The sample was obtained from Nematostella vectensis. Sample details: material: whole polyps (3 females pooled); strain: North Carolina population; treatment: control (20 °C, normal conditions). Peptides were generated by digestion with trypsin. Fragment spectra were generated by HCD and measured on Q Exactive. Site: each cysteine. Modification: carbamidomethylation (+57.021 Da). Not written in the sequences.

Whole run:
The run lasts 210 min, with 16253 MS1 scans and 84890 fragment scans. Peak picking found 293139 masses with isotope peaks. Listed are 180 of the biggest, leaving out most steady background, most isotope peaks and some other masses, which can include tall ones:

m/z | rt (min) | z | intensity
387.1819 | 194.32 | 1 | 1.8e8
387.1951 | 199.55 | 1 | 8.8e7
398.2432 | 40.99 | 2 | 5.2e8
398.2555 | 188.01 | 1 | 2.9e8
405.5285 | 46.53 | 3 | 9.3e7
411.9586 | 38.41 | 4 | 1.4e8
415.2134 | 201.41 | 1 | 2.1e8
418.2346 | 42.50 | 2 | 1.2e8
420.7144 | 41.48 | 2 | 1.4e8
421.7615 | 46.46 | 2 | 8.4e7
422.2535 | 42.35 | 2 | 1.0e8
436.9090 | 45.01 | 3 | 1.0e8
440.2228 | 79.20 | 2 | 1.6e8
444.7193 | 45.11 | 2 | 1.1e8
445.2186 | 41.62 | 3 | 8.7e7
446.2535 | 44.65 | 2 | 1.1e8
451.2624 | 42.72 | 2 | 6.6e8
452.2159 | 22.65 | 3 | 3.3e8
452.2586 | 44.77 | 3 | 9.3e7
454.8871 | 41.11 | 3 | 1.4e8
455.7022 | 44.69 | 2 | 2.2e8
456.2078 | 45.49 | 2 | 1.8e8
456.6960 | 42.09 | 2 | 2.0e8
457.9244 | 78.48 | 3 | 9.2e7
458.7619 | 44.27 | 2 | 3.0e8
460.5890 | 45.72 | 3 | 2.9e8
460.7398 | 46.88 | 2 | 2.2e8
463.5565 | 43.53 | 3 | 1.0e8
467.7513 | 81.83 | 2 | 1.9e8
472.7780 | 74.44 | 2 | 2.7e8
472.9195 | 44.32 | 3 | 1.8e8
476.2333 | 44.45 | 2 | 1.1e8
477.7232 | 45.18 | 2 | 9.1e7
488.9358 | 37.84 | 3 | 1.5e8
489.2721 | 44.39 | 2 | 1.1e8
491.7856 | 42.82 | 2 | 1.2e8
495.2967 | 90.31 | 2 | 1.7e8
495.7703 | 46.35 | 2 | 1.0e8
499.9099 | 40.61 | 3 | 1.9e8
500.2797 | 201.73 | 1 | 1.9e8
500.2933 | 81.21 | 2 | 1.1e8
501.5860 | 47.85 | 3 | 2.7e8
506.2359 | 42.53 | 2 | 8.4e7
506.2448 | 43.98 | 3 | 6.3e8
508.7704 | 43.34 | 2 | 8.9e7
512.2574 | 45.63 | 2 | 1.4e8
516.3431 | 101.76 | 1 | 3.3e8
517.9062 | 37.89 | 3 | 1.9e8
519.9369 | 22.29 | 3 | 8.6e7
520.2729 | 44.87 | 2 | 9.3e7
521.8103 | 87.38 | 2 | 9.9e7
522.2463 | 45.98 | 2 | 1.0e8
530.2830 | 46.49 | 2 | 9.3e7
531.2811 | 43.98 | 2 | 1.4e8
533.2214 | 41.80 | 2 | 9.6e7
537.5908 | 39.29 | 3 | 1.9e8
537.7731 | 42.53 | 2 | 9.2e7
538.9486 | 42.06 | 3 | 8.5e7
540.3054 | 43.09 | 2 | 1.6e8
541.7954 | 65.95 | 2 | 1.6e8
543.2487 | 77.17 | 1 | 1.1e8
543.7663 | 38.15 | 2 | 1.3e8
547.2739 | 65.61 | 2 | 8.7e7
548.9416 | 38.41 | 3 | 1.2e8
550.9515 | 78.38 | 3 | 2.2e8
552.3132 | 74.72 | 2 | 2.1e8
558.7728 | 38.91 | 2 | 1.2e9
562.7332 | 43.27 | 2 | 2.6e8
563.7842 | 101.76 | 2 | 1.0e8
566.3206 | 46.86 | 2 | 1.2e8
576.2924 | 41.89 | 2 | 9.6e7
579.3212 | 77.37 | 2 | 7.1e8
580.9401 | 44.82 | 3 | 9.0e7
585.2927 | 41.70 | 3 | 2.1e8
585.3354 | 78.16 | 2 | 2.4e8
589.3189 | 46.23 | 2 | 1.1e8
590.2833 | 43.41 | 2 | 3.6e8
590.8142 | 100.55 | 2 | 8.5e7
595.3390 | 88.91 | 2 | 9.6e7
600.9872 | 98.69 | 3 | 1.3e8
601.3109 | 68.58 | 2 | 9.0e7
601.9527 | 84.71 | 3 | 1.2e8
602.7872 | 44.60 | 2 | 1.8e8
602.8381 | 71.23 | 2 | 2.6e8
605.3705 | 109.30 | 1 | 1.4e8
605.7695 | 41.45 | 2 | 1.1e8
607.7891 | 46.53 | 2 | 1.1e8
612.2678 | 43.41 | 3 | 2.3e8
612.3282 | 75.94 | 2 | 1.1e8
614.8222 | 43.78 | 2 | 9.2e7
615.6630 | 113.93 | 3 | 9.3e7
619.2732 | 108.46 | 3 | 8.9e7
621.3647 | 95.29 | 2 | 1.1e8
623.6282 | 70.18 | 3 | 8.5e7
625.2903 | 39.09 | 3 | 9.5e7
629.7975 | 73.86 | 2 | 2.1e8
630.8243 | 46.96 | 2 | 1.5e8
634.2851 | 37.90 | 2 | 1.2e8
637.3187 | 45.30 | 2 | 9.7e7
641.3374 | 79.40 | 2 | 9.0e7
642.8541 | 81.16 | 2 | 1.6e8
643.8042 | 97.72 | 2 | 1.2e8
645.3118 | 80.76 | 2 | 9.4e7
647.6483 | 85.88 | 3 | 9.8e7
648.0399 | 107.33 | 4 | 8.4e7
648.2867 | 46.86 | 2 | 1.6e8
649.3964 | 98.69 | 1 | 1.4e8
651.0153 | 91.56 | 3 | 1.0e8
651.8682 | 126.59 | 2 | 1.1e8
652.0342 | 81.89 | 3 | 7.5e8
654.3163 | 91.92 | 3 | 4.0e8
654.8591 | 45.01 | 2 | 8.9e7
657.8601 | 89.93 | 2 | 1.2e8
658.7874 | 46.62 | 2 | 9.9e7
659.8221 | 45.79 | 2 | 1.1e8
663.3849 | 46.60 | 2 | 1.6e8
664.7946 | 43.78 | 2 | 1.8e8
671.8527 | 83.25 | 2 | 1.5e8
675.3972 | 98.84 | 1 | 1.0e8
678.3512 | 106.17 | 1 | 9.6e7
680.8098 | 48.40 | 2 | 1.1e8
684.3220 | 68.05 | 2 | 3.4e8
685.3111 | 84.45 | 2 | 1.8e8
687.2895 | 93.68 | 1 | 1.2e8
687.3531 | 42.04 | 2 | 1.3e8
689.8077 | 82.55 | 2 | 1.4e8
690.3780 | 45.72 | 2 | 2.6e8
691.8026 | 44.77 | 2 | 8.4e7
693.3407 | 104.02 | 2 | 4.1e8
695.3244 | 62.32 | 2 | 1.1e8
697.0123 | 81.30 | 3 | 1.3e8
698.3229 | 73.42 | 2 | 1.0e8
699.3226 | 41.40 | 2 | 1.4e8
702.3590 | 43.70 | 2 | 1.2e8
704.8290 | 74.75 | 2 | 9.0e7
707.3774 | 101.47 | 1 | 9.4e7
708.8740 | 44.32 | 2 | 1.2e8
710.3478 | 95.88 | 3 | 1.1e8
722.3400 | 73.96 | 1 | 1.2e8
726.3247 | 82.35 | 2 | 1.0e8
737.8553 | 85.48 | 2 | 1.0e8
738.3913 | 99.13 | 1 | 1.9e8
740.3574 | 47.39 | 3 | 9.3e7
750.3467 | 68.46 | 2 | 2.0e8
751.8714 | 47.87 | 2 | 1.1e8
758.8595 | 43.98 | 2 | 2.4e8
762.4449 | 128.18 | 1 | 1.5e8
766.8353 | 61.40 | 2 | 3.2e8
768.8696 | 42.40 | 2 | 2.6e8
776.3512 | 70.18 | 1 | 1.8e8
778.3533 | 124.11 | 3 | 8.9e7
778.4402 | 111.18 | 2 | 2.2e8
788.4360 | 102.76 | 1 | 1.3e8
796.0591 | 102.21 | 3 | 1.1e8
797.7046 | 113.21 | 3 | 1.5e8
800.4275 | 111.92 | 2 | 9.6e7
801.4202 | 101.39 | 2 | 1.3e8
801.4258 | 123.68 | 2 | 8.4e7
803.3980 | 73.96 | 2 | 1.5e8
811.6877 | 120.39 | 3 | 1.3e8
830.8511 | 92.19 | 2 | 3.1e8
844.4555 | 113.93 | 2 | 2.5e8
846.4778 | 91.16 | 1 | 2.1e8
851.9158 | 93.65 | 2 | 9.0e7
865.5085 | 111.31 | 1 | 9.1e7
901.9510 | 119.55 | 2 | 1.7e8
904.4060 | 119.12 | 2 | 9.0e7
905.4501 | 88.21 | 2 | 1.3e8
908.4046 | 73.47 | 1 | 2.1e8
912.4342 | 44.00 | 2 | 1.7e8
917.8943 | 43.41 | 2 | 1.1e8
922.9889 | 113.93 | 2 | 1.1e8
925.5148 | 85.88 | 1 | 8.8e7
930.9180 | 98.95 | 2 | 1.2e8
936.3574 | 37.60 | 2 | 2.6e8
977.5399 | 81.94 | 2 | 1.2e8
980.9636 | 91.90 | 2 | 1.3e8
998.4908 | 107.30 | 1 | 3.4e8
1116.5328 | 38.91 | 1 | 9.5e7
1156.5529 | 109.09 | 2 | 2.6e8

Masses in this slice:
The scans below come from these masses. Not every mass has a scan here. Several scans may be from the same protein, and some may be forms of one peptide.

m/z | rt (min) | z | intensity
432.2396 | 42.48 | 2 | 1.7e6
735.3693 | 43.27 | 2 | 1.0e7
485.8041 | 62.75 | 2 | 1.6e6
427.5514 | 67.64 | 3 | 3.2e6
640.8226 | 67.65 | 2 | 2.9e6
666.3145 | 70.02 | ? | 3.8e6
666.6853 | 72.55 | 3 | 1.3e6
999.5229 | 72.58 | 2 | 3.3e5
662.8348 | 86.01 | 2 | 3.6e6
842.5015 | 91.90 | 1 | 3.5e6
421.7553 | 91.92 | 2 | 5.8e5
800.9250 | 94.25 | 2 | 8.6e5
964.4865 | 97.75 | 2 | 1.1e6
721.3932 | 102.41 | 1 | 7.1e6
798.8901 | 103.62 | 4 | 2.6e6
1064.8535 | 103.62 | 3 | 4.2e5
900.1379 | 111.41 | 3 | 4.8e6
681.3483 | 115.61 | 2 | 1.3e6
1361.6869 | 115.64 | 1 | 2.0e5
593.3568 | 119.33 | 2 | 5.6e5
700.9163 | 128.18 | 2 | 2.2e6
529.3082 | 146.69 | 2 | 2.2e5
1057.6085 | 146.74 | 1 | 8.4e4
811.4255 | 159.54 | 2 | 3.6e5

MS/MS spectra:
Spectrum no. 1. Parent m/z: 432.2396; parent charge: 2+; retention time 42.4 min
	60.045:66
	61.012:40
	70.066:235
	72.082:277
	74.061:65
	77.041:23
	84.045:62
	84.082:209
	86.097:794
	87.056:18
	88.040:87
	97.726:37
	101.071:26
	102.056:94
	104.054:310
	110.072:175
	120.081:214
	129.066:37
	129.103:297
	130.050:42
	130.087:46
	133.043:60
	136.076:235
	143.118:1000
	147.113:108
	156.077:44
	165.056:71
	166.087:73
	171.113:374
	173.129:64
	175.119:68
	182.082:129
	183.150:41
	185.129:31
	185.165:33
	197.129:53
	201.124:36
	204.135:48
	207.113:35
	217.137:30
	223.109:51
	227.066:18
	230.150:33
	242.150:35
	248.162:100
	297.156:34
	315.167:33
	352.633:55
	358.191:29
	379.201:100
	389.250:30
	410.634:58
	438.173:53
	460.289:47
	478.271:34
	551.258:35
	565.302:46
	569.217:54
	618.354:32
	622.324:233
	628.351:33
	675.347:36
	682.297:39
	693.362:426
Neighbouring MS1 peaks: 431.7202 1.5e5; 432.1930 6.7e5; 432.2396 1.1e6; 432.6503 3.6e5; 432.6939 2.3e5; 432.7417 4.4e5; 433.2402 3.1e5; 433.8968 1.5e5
Marked peaks: 147.11 y1; 248.16 y2; 379.20 y3; 478.27 y4; 565.30 y5; 622.32 y6; 693.36 y7; 171.11 b2; 242.15 b3; 129.10 y1-H2O; 130.09 y1-NH3; 230.15 y2-H2O; 675.35 y7-H2O; 143.12 a2; 101.07 internal AG-CO; 129.07 internal AG; 185.13 internal LA; 315.17 internal AGSV; 60.05 imm S; 72.08 imm V; 74.06 imm T; 84.08 imm K-NH3; 86.10 imm L/I; 104.05 imm M
Proposed peptide: GLAGSVMTK
Match probability: 0.99

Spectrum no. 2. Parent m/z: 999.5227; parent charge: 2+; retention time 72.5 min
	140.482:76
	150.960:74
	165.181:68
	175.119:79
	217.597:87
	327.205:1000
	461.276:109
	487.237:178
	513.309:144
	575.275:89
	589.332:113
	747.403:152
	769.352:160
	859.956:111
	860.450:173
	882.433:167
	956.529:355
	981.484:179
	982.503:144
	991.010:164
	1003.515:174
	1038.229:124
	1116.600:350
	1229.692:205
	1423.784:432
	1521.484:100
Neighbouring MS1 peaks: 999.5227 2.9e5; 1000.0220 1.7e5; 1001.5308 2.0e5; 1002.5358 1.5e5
Marked peaks: 461.28 y4; 589.33 y6; 747.40 y8; 1003.52 y10; 1116.60 y11; 1229.69 y12; 1423.78 y14; 575.28 b6; 769.35 b8; 882.43 b9; 991.01 p-NH3 2+
Proposed peptide: TGSTEVGHIIQQSAGASNLK
Match probability: 0.90

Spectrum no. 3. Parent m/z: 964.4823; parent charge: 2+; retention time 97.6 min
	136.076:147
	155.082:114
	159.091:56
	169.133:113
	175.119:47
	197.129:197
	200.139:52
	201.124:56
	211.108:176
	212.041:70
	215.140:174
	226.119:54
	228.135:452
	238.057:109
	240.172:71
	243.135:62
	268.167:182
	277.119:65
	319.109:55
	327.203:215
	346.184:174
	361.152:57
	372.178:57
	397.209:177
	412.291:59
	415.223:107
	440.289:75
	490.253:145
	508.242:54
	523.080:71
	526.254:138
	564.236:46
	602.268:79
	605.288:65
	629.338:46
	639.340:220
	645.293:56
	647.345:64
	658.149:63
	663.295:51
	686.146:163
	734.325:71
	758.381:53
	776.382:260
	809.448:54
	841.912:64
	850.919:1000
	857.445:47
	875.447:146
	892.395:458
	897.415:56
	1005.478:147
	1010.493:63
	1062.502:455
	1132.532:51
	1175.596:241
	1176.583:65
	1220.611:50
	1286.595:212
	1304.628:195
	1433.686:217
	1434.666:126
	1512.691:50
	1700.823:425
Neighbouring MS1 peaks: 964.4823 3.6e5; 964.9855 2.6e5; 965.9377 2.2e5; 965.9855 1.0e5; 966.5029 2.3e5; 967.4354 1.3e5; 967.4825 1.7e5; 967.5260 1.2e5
Marked peaks: 175.12 y1; 346.18 y4; 605.29 y6; 734.33 y7; 892.40 y9; 1005.48 y10; 1062.50 y11; 1175.60 y12; 1304.63 y13; 1700.82 y17; 850.92 y17 2+; 228.14 b2; 841.91 y17-H2O 2+; 211.11 b2-NH3; 200.14 a2; 155.08 internal PG; 215.14 internal IE-CO; 226.12 internal QP; 243.14 internal IE; 268.17 internal PGI; 372.18 internal IEE; 397.21 internal PGIE; 526.25 internal PGIEE; 639.34 internal PGIEEL
Proposed peptide: VQPGIEELGLGTECVGGGR
Match probability: 0.90

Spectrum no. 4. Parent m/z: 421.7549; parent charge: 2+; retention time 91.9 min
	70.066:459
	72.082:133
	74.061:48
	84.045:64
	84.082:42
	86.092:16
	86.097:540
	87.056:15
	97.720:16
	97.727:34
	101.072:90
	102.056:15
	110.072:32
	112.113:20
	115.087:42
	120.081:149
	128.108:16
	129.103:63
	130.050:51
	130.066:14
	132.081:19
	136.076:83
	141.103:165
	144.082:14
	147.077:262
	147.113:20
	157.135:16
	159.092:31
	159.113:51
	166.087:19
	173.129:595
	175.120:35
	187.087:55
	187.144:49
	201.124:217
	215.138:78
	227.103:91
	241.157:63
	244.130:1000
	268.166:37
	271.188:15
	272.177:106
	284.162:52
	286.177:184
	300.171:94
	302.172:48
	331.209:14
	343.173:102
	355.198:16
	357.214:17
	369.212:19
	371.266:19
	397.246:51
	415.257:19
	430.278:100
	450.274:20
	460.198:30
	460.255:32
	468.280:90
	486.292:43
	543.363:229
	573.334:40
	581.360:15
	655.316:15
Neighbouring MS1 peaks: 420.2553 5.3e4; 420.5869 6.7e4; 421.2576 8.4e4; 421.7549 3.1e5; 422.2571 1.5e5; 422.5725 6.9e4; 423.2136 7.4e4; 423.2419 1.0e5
Marked peaks: 147.08 y1; 244.13 y2; 357.21 y3; 201.12 b2; 302.17 b3; 415.26 b4; 486.29 b5; 130.05 y1-NH3; 227.10 y2-NH3; 284.16 b3-H2O; 397.25 b4-H2O; 468.28 b5-H2O; 74.06 a1; 173.13 a2; 187.14 internal TI-CO; 215.14 internal TI; 268.17 internal TIA-H2O; 286.18 internal TIA; 70.07 imm P; 72.08 imm V; 84.05 imm Q-NH3; 86.10 imm L/I; 101.07 imm Q
Proposed peptide: TVTIAIPQ
Match probability: 0.99

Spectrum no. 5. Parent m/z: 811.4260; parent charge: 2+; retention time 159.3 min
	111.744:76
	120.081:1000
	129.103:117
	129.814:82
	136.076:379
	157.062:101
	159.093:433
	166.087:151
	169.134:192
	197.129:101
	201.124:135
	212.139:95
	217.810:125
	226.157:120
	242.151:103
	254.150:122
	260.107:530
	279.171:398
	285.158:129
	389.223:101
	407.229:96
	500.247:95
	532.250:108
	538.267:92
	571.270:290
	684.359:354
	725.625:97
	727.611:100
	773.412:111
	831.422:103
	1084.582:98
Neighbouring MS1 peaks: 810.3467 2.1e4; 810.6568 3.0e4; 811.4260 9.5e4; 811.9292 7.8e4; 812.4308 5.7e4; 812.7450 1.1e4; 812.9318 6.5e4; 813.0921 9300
Marked peaks: 166.09 y1; 279.17 y2; 407.23 y3; 538.27 y4; 571.27 b5; 684.36 b6; 831.42 b7; 1084.58 b10; 169.13 internal PV-CO; 197.13 internal PV; 242.15 internal QI; 254.15 internal GPV; 260.11 internal MQ; 120.08 imm F
Proposed peptide: IAQEEIFGPVMQIF
Match probability: 0.99

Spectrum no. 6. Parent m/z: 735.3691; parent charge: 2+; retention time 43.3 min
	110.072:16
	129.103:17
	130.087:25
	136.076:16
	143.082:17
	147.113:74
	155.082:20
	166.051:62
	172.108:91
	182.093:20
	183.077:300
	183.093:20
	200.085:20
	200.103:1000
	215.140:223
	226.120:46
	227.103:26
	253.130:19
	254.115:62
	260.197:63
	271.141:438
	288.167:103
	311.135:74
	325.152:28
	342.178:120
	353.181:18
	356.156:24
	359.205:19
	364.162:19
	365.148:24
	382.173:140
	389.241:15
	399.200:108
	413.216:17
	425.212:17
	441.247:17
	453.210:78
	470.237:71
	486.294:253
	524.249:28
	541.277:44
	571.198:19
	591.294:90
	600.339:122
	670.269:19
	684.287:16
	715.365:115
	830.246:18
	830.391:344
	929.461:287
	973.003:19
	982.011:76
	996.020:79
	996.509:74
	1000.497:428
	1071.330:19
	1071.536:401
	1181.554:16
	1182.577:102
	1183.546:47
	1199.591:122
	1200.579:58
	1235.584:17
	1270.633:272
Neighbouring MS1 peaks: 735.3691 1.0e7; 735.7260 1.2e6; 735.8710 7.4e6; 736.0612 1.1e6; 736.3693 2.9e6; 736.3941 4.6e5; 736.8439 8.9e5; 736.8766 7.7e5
Marked peaks: 147.11 y1; 260.20 y2; 389.24 y3; 486.29 y4; 600.34 y5; 715.37 y6; 830.39 y7; 929.46 y8; 1000.50 y9; 1071.54 y10; 1199.59 y11; 1270.63 y12; 200.10 b2; 271.14 b3; 399.20 b4; 470.24 b5; 541.28 b6; 129.10 y1-H2O; 130.09 y1-NH3; 1182.58 y11-NH3; 591.29 y11-H2O 2+; 182.09 b2-H2O; 183.08 b2-NH3; 253.13 b3-H2O; 254.12 b3-NH3; 382.17 b4-NH3; 453.21 b5-NH3; 524.25 b6-NH3; 172.11 a2; 143.08 internal AA; 227.10 internal PE; 342.18 internal AQAA
Proposed peptide: AQAQAAVDDNPEIK
Match probability: 0.99

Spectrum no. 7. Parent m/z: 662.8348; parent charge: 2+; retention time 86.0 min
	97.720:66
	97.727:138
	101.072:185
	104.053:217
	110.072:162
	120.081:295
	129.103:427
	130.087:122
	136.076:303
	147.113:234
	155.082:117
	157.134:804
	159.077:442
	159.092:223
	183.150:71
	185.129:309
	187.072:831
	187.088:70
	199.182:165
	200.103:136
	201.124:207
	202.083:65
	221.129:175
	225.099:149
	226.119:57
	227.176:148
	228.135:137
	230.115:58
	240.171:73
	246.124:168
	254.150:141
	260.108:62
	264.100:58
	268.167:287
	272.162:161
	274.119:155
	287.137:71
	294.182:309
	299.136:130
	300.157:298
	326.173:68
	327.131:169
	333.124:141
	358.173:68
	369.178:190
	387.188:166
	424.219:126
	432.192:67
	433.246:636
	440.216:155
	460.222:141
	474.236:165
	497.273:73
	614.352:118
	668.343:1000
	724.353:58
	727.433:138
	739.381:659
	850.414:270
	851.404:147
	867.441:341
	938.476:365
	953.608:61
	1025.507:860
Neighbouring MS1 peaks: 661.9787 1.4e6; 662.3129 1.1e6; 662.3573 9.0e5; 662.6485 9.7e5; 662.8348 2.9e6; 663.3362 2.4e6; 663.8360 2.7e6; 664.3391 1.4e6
Marked peaks: 147.11 y1; 424.22 y4; 668.34 y6; 739.38 y7; 867.44 y8; 938.48 y9; 1025.51 y10; 187.07 b2; 300.16 b3; 387.19 b4; 129.10 y1-H2O; 130.09 y1-NH3; 850.41 y8-NH3; 369.18 b4-H2O; 440.22 b5-H2O; 159.08 a2; 272.16 a3; 157.13 internal AL-CO; 185.13 internal AL; 200.10 internal AQ; 201.12 internal LS; 287.14 internal SAQ; 358.17 internal SAQA; 101.07 imm Q; 120.08 imm F; 136.08 imm Y
Proposed peptide: DALSAQAPFGGYK
Match probability: 0.99

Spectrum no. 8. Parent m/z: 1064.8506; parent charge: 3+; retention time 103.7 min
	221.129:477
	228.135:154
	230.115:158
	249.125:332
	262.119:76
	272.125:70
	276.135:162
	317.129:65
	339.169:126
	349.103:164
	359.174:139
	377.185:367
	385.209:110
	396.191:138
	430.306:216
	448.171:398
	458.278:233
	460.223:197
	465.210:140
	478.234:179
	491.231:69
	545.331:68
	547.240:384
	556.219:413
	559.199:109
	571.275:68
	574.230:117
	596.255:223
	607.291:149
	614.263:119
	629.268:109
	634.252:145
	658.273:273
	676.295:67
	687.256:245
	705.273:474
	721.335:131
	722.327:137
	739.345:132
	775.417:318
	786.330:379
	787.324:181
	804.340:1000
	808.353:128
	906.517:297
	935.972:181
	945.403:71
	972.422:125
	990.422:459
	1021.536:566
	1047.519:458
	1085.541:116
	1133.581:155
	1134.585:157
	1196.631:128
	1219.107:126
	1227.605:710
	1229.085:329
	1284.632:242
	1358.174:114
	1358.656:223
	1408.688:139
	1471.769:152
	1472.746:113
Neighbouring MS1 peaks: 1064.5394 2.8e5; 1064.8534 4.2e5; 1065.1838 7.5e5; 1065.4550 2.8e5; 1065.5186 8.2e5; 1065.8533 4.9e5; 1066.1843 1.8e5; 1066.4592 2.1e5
Marked peaks: 430.31 y4; 545.33 y5; 1196.63 y11; 1227.61 y23 2+; 1284.63 y24 2+; 1358.17 y25 2+; 1408.69 y26 2+; 249.13 b2; 377.19 b3; 478.23 b4; 739.35 b6; 1047.52 y19-H2O 2+; 1219.11 y23-NH3 2+; 359.17 b3-H2O; 460.22 b4-H2O; 607.29 b5-H2O; 721.34 b6-H2O; 722.33 b6-NH3; 221.13 a2; 491.23 internal QTFN; 571.28 internal PSTGEV
Proposed peptide: TFQTFNPSTGEVICDVAEGDKHDVDIAVK
Match probability: 0.90

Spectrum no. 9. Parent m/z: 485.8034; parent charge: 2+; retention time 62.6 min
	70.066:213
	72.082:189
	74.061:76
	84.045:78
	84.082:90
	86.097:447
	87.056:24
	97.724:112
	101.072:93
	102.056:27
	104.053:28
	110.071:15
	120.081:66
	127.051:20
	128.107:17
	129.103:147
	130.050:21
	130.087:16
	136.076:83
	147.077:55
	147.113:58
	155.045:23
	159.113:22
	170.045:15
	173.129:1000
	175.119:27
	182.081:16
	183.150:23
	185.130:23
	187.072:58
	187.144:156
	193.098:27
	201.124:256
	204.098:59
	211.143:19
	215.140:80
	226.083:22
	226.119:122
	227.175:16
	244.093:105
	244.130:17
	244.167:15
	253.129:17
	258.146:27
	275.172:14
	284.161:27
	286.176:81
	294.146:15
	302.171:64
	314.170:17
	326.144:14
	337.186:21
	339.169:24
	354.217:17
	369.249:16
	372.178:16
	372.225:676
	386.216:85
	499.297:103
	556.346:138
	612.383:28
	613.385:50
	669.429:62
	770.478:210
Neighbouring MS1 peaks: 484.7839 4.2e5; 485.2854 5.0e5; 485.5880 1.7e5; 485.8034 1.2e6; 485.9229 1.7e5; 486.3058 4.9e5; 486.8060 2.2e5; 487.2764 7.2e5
Relative to scan 4, this peptide measures about 128.10 Da heavier. Shared peaks include scan 4's b2 and b3. Shifted by that mass: that scan's y1 to 275.17 (y2 here), y2 to 372.23 (y3 here).
Marked peaks: 147.11 y1; 275.17 y2; 372.23 y3; 556.35 y5; 669.43 y6; 770.48 y7; 201.12 b2; 302.17 b3; 129.10 y1-H2O; 130.09 y1-NH3; 258.15 y2-NH3; 354.22 y3-H2O; 284.16 b3-H2O; 74.06 a1; 173.13 a2; 183.15 internal IP-CO; 185.13 internal IA; 187.14 internal TI-CO; 211.14 internal IP; 215.14 internal TI; 226.12 internal PQ; 286.18 internal TIA; 70.07 imm P; 72.08 imm V; 84.05 imm Q-NH3; 84.08 imm K-NH3; 86.10 imm L/I; 101.07 imm Q
Proposed peptide: TVTIAIPQK
Match probability: 0.99

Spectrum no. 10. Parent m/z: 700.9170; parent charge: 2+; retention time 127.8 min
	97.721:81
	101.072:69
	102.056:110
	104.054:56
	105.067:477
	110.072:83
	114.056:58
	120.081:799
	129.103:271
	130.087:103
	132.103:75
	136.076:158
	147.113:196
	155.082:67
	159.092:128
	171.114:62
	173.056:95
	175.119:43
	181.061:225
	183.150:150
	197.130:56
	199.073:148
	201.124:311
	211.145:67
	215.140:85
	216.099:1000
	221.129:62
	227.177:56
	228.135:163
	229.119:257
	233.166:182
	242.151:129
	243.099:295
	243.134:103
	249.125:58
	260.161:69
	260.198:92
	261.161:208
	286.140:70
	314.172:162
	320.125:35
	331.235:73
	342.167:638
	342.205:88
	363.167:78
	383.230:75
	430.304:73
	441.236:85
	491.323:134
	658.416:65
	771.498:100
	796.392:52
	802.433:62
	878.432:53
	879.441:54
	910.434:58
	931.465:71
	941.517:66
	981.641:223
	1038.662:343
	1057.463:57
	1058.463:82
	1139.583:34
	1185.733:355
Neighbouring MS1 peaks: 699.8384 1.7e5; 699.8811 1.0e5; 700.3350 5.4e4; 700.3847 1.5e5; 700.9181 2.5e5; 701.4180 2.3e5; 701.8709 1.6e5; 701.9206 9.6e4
Marked peaks: 147.11 y1; 260.20 y2; 331.24 y3; 430.30 y4; 658.42 y6; 771.50 y7; 981.64 y9; 491.32 y9 2+; 1038.66 y10; 1185.73 y11; 216.10 b2; 363.17 b3; 129.10 y1-H2O; 130.09 y1-NH3; 199.07 b2-NH3; 342.21 internal ILD; 101.07 imm Q; 120.08 imm F
Proposed peptide: SQFGPILDIVALK
Match probability: 0.99

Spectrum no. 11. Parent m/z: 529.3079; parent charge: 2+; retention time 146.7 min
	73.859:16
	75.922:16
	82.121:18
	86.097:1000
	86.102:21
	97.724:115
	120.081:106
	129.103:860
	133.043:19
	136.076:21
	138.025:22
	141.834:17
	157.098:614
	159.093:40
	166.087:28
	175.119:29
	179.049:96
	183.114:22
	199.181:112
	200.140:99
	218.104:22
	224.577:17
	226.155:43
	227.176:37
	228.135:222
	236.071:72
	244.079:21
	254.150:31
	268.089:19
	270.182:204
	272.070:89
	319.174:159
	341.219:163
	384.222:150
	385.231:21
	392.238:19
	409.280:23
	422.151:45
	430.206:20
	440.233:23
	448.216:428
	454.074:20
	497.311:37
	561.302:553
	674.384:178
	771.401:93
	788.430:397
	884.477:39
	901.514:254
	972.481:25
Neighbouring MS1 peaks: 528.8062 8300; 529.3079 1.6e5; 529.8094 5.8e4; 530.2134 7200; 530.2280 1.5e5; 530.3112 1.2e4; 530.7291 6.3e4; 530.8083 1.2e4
Marked peaks: 175.12 y1; 319.17 y3; 448.22 y4; 561.30 y5; 674.38 y6; 788.43 y7; 901.51 y8; 157.10 b1; 270.18 b2; 384.22 b3; 497.31 b4; 430.21 y4-H2O; 771.40 y7-NH3; 884.48 y8-NH3; 129.10 a1; 199.18 internal LI-CO; 200.14 internal LN-CO; 227.18 internal LI; 228.14 internal LN; 341.22 internal LNL; 86.10 imm L/I
Proposed peptide: (carb)-ILNLIESGR
Match probability: 0.90

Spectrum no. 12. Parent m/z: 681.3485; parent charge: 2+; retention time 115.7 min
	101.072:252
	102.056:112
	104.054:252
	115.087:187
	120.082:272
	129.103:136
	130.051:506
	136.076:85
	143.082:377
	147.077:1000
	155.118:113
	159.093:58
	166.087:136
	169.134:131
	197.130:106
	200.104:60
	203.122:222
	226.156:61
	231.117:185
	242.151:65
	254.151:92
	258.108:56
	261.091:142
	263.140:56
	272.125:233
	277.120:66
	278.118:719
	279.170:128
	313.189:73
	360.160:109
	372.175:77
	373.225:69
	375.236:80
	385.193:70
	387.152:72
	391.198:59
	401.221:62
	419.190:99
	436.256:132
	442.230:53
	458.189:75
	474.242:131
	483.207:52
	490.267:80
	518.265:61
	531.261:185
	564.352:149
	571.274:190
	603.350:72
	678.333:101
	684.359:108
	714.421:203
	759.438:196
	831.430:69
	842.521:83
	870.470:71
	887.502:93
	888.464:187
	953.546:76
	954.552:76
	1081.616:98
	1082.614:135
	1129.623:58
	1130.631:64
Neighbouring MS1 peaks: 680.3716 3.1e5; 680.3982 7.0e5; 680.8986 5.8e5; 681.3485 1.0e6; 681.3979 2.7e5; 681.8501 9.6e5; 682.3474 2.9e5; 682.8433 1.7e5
Relative to scan 5, the neutral mass is about 260.16 Da lighter. The peaks in common include scan 5's b5, b6 and b7. Shifted by that mass: scan 5's y3 to 147.08 (y1 here), y4 to 278.12 (y2 here).
Marked peaks: 147.08 y1; 278.12 y2; 474.24 y4; 531.26 y5; 678.33 y6; 313.19 b3; 442.23 b4; 571.27 b5; 684.36 b6; 831.43 b7; 130.05 y1-NH3; 261.09 y2-NH3; 360.16 y3-NH3; 169.13 internal PV-CO; 197.13 internal PV; 200.10 internal AQ; 203.12 internal VM-CO; 231.12 internal VM; 254.15 internal GPV; 258.11 internal QE; 385.19 internal GPVM; 387.15 internal QEE; 401.22 internal FGPV; 458.19 internal AQEE; 101.07 imm Q; 102.06 imm E; 104.05 imm M; 120.08 imm F
Proposed peptide: IAQEEIFGPVMQ
Match probability: 0.99

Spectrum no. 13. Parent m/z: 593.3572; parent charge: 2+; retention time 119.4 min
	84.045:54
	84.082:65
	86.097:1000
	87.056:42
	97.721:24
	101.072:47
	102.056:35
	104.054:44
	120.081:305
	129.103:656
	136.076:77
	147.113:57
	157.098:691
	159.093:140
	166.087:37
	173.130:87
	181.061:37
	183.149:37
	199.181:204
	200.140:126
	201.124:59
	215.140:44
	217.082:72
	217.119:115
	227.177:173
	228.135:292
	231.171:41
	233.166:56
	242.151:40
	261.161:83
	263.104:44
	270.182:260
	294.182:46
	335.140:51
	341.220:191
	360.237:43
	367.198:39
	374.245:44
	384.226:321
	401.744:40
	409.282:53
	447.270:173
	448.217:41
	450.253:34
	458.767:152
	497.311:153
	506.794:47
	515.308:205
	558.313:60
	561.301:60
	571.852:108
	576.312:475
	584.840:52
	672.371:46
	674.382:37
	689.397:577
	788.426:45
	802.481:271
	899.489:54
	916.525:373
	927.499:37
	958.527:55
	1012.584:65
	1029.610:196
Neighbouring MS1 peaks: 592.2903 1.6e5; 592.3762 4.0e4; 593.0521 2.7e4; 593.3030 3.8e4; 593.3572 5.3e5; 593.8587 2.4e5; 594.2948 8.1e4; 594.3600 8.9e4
Compared with scan 11, the neutral mass is about 128.10 Da heavier. Recurring here: that scan's b1, b2, b3 and b4. Shifted by that mass: scan 11's y3 to 447.27 (y4 here), y4 to 576.31 (y5 here), y5 to 689.40 (y6 here), y6 to 802.48 (y7 here), y7 to 916.53 (y8 here).
Marked peaks: 147.11 y1; 360.24 y3; 447.27 y4; 576.31 y5; 689.40 y6; 802.48 y7; 401.74 y7 2+; 916.53 y8; 458.77 y8 2+; 1029.61 y9; 515.31 y9 2+; 157.10 b1; 270.18 b2; 384.23 b3; 497.31 b4; 672.37 y6-NH3; 450.25 y8-NH3 2+; 1012.58 y9-NH3; 506.79 y9-NH3 2+; 367.20 b3-NH3; 129.10 a1; 584.84 p-NH3 2+; 199.18 internal LI-CO; 200.14 internal LN-CO; 217.08 internal ES; 227.18 internal LI; 228.14 internal LN; 341.22 internal LNL; 84.05 imm E-H2O; 84.08 imm K-NH3; 86.10 imm L/I; 87.06 imm N; 102.06 imm E
Proposed peptide: (carb)-ILNLIESGRK
Match probability: 0.85
Runners-up: something else (0.15)

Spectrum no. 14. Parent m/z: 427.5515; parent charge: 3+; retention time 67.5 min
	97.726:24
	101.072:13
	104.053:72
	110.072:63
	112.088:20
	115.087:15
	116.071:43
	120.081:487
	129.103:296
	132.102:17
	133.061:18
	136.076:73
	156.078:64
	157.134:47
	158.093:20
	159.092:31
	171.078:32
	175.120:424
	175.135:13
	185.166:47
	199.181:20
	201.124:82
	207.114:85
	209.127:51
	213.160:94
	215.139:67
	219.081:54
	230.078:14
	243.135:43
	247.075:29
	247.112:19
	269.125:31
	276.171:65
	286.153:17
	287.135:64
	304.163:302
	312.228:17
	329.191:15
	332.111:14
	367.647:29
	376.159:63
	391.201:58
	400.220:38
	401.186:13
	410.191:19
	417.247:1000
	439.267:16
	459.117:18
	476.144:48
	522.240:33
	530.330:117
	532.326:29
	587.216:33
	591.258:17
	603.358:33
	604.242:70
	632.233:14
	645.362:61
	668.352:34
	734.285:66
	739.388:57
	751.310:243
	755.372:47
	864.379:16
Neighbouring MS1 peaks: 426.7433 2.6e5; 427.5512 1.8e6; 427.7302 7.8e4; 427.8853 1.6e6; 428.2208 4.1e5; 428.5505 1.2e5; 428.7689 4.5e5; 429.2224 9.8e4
Marked peaks: 175.12 y1; 304.16 y2; 417.25 y3; 209.13 y3 2+; 530.33 y4; 645.36 y5; 276.17 b2; 391.20 b3; 522.24 b4; 751.31 b6; 376.16 b6 2+; 158.09 y1-NH3; 286.15 y2-H2O; 287.14 y2-NH3; 400.22 y3-NH3; 734.29 b6-NH3; 367.65 b6-NH3 2+; 215.14 internal IE-CO; 219.08 internal DM-CO; 230.08 internal ND; 243.14 internal IE; 247.08 internal DM; 476.14 internal DMND; 104.05 imm M; 112.09 imm R-NH3; 120.08 imm F
Proposed peptide: FKDMNDIIER
Match probability: 0.98

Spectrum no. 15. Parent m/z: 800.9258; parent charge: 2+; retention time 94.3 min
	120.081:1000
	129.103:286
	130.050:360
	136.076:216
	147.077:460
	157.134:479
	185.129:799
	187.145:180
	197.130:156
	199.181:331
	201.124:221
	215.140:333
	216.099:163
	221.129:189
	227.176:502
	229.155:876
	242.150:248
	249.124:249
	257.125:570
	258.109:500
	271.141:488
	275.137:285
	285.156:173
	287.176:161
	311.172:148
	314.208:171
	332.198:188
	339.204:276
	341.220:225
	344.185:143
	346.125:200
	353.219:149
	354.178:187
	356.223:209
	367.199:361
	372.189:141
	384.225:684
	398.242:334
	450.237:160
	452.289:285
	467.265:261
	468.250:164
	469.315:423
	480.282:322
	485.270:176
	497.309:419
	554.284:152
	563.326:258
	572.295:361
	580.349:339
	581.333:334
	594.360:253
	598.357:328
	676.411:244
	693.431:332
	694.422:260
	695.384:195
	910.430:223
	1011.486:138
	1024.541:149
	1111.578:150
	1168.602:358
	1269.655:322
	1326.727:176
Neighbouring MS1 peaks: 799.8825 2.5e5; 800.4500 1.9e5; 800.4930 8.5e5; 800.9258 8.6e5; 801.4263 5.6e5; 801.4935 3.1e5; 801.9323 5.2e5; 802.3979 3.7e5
Marked peaks: 147.08 y1; 275.14 y2; 695.38 y6; 1024.54 y9; 1111.58 y10; 1168.60 y11; 1269.66 y12; 185.13 b2; 332.20 b3; 1326.73 b13; 130.05 y1-NH3; 257.13 y2-H2O; 258.11 y2-NH3; 157.13 a2; 120.08 imm F
Proposed peptide: IAFTGSTEVGHIIQQ
Match probability: 0.99

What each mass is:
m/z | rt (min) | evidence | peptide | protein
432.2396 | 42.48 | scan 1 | GLAGSVMTK | Aldehyde dehydrogenase domain-containing protein (A7RLS5)
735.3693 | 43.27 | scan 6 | AQAQAAVDDNPEIK | Aldehyde dehydrogenase domain-containing protein (A7RLS5)
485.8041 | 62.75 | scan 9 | TVTIAIPQK | Aldehyde dehydrogenase domain-containing protein (A7RLS5)
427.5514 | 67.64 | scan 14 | FKDMNDIIER | Aldehyde dehydrogenase domain-containing protein (A7RLS5)
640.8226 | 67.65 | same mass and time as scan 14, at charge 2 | FKDMNDIIER | Aldehyde dehydrogenase domain-containing protein (A7RLS5)
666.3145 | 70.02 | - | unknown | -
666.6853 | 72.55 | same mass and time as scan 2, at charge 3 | TGSTEVGHIIQQSAGASNLK | Aldehyde dehydrogenase domain-containing protein (A7RLS5)
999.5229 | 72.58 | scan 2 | TGSTEVGHIIQQSAGASNLK | Aldehyde dehydrogenase domain-containing protein (A7RLS5)
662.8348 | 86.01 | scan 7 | DALSAQAPFGGYK | Aldehyde dehydrogenase domain-containing protein (A7RLS5)
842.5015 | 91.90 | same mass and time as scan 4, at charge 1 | TVTIAIPQ | Aldehyde dehydrogenase domain-containing protein (A7RLS5)
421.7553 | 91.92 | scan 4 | TVTIAIPQ | Aldehyde dehydrogenase domain-containing protein (A7RLS5)
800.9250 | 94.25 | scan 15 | IAFTGSTEVGHIIQQ | Aldehyde dehydrogenase domain-containing protein (A7RLS5)
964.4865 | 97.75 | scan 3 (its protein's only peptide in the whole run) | VQPGIEELGLGTECVGGGR | 14 kDa phosphohistidine phosphatase (A7SNS5) (rests on one peptide)
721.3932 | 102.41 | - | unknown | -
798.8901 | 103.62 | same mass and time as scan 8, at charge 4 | TFQTFNPSTGEVICDVAEGDKHDVDIAVK | Aldehyde dehydrogenase domain-containing protein (A7RLS5)
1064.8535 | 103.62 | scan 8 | TFQTFNPSTGEVICDVAEGDKHDVDIAVK | Aldehyde dehydrogenase domain-containing protein (A7RLS5)
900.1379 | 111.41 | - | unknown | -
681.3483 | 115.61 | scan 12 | IAQEEIFGPVMQ | Aldehyde dehydrogenase domain-containing protein (A7RLS5)
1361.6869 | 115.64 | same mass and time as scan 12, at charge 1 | IAQEEIFGPVMQ | Aldehyde dehydrogenase domain-containing protein (A7RLS5)
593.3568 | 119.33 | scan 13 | (carb)-ILNLIESGRK | Aldehyde dehydrogenase domain-containing protein (A7RLS5)
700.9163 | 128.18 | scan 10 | SQFGPILDIVALK | RRM domain-containing protein (A7RKX3)
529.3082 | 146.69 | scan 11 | (carb)-ILNLIESGR | Aldehyde dehydrogenase domain-containing protein (A7RLS5)
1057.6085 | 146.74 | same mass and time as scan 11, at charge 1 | (carb)-ILNLIESGR | Aldehyde dehydrogenase domain-containing protein (A7RLS5)
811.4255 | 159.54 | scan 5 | IAQEEIFGPVMQIF | Aldehyde dehydrogenase domain-containing protein (A7RLS5)

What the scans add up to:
- Scans 1, 2, 4, 5, 6, 7, 8, 9, 11, 12, 13, 14 and 15: 13 peptides of Aldehyde dehydrogenase domain-containing protein (NEMVEDRAFT_v1g179476, A7RLS5). These scans cover residues 28-41, 59-87, 264-286, 376-385, 418-431, 433-442, 449-457, 480-492 and 513-521 of its 523 residues.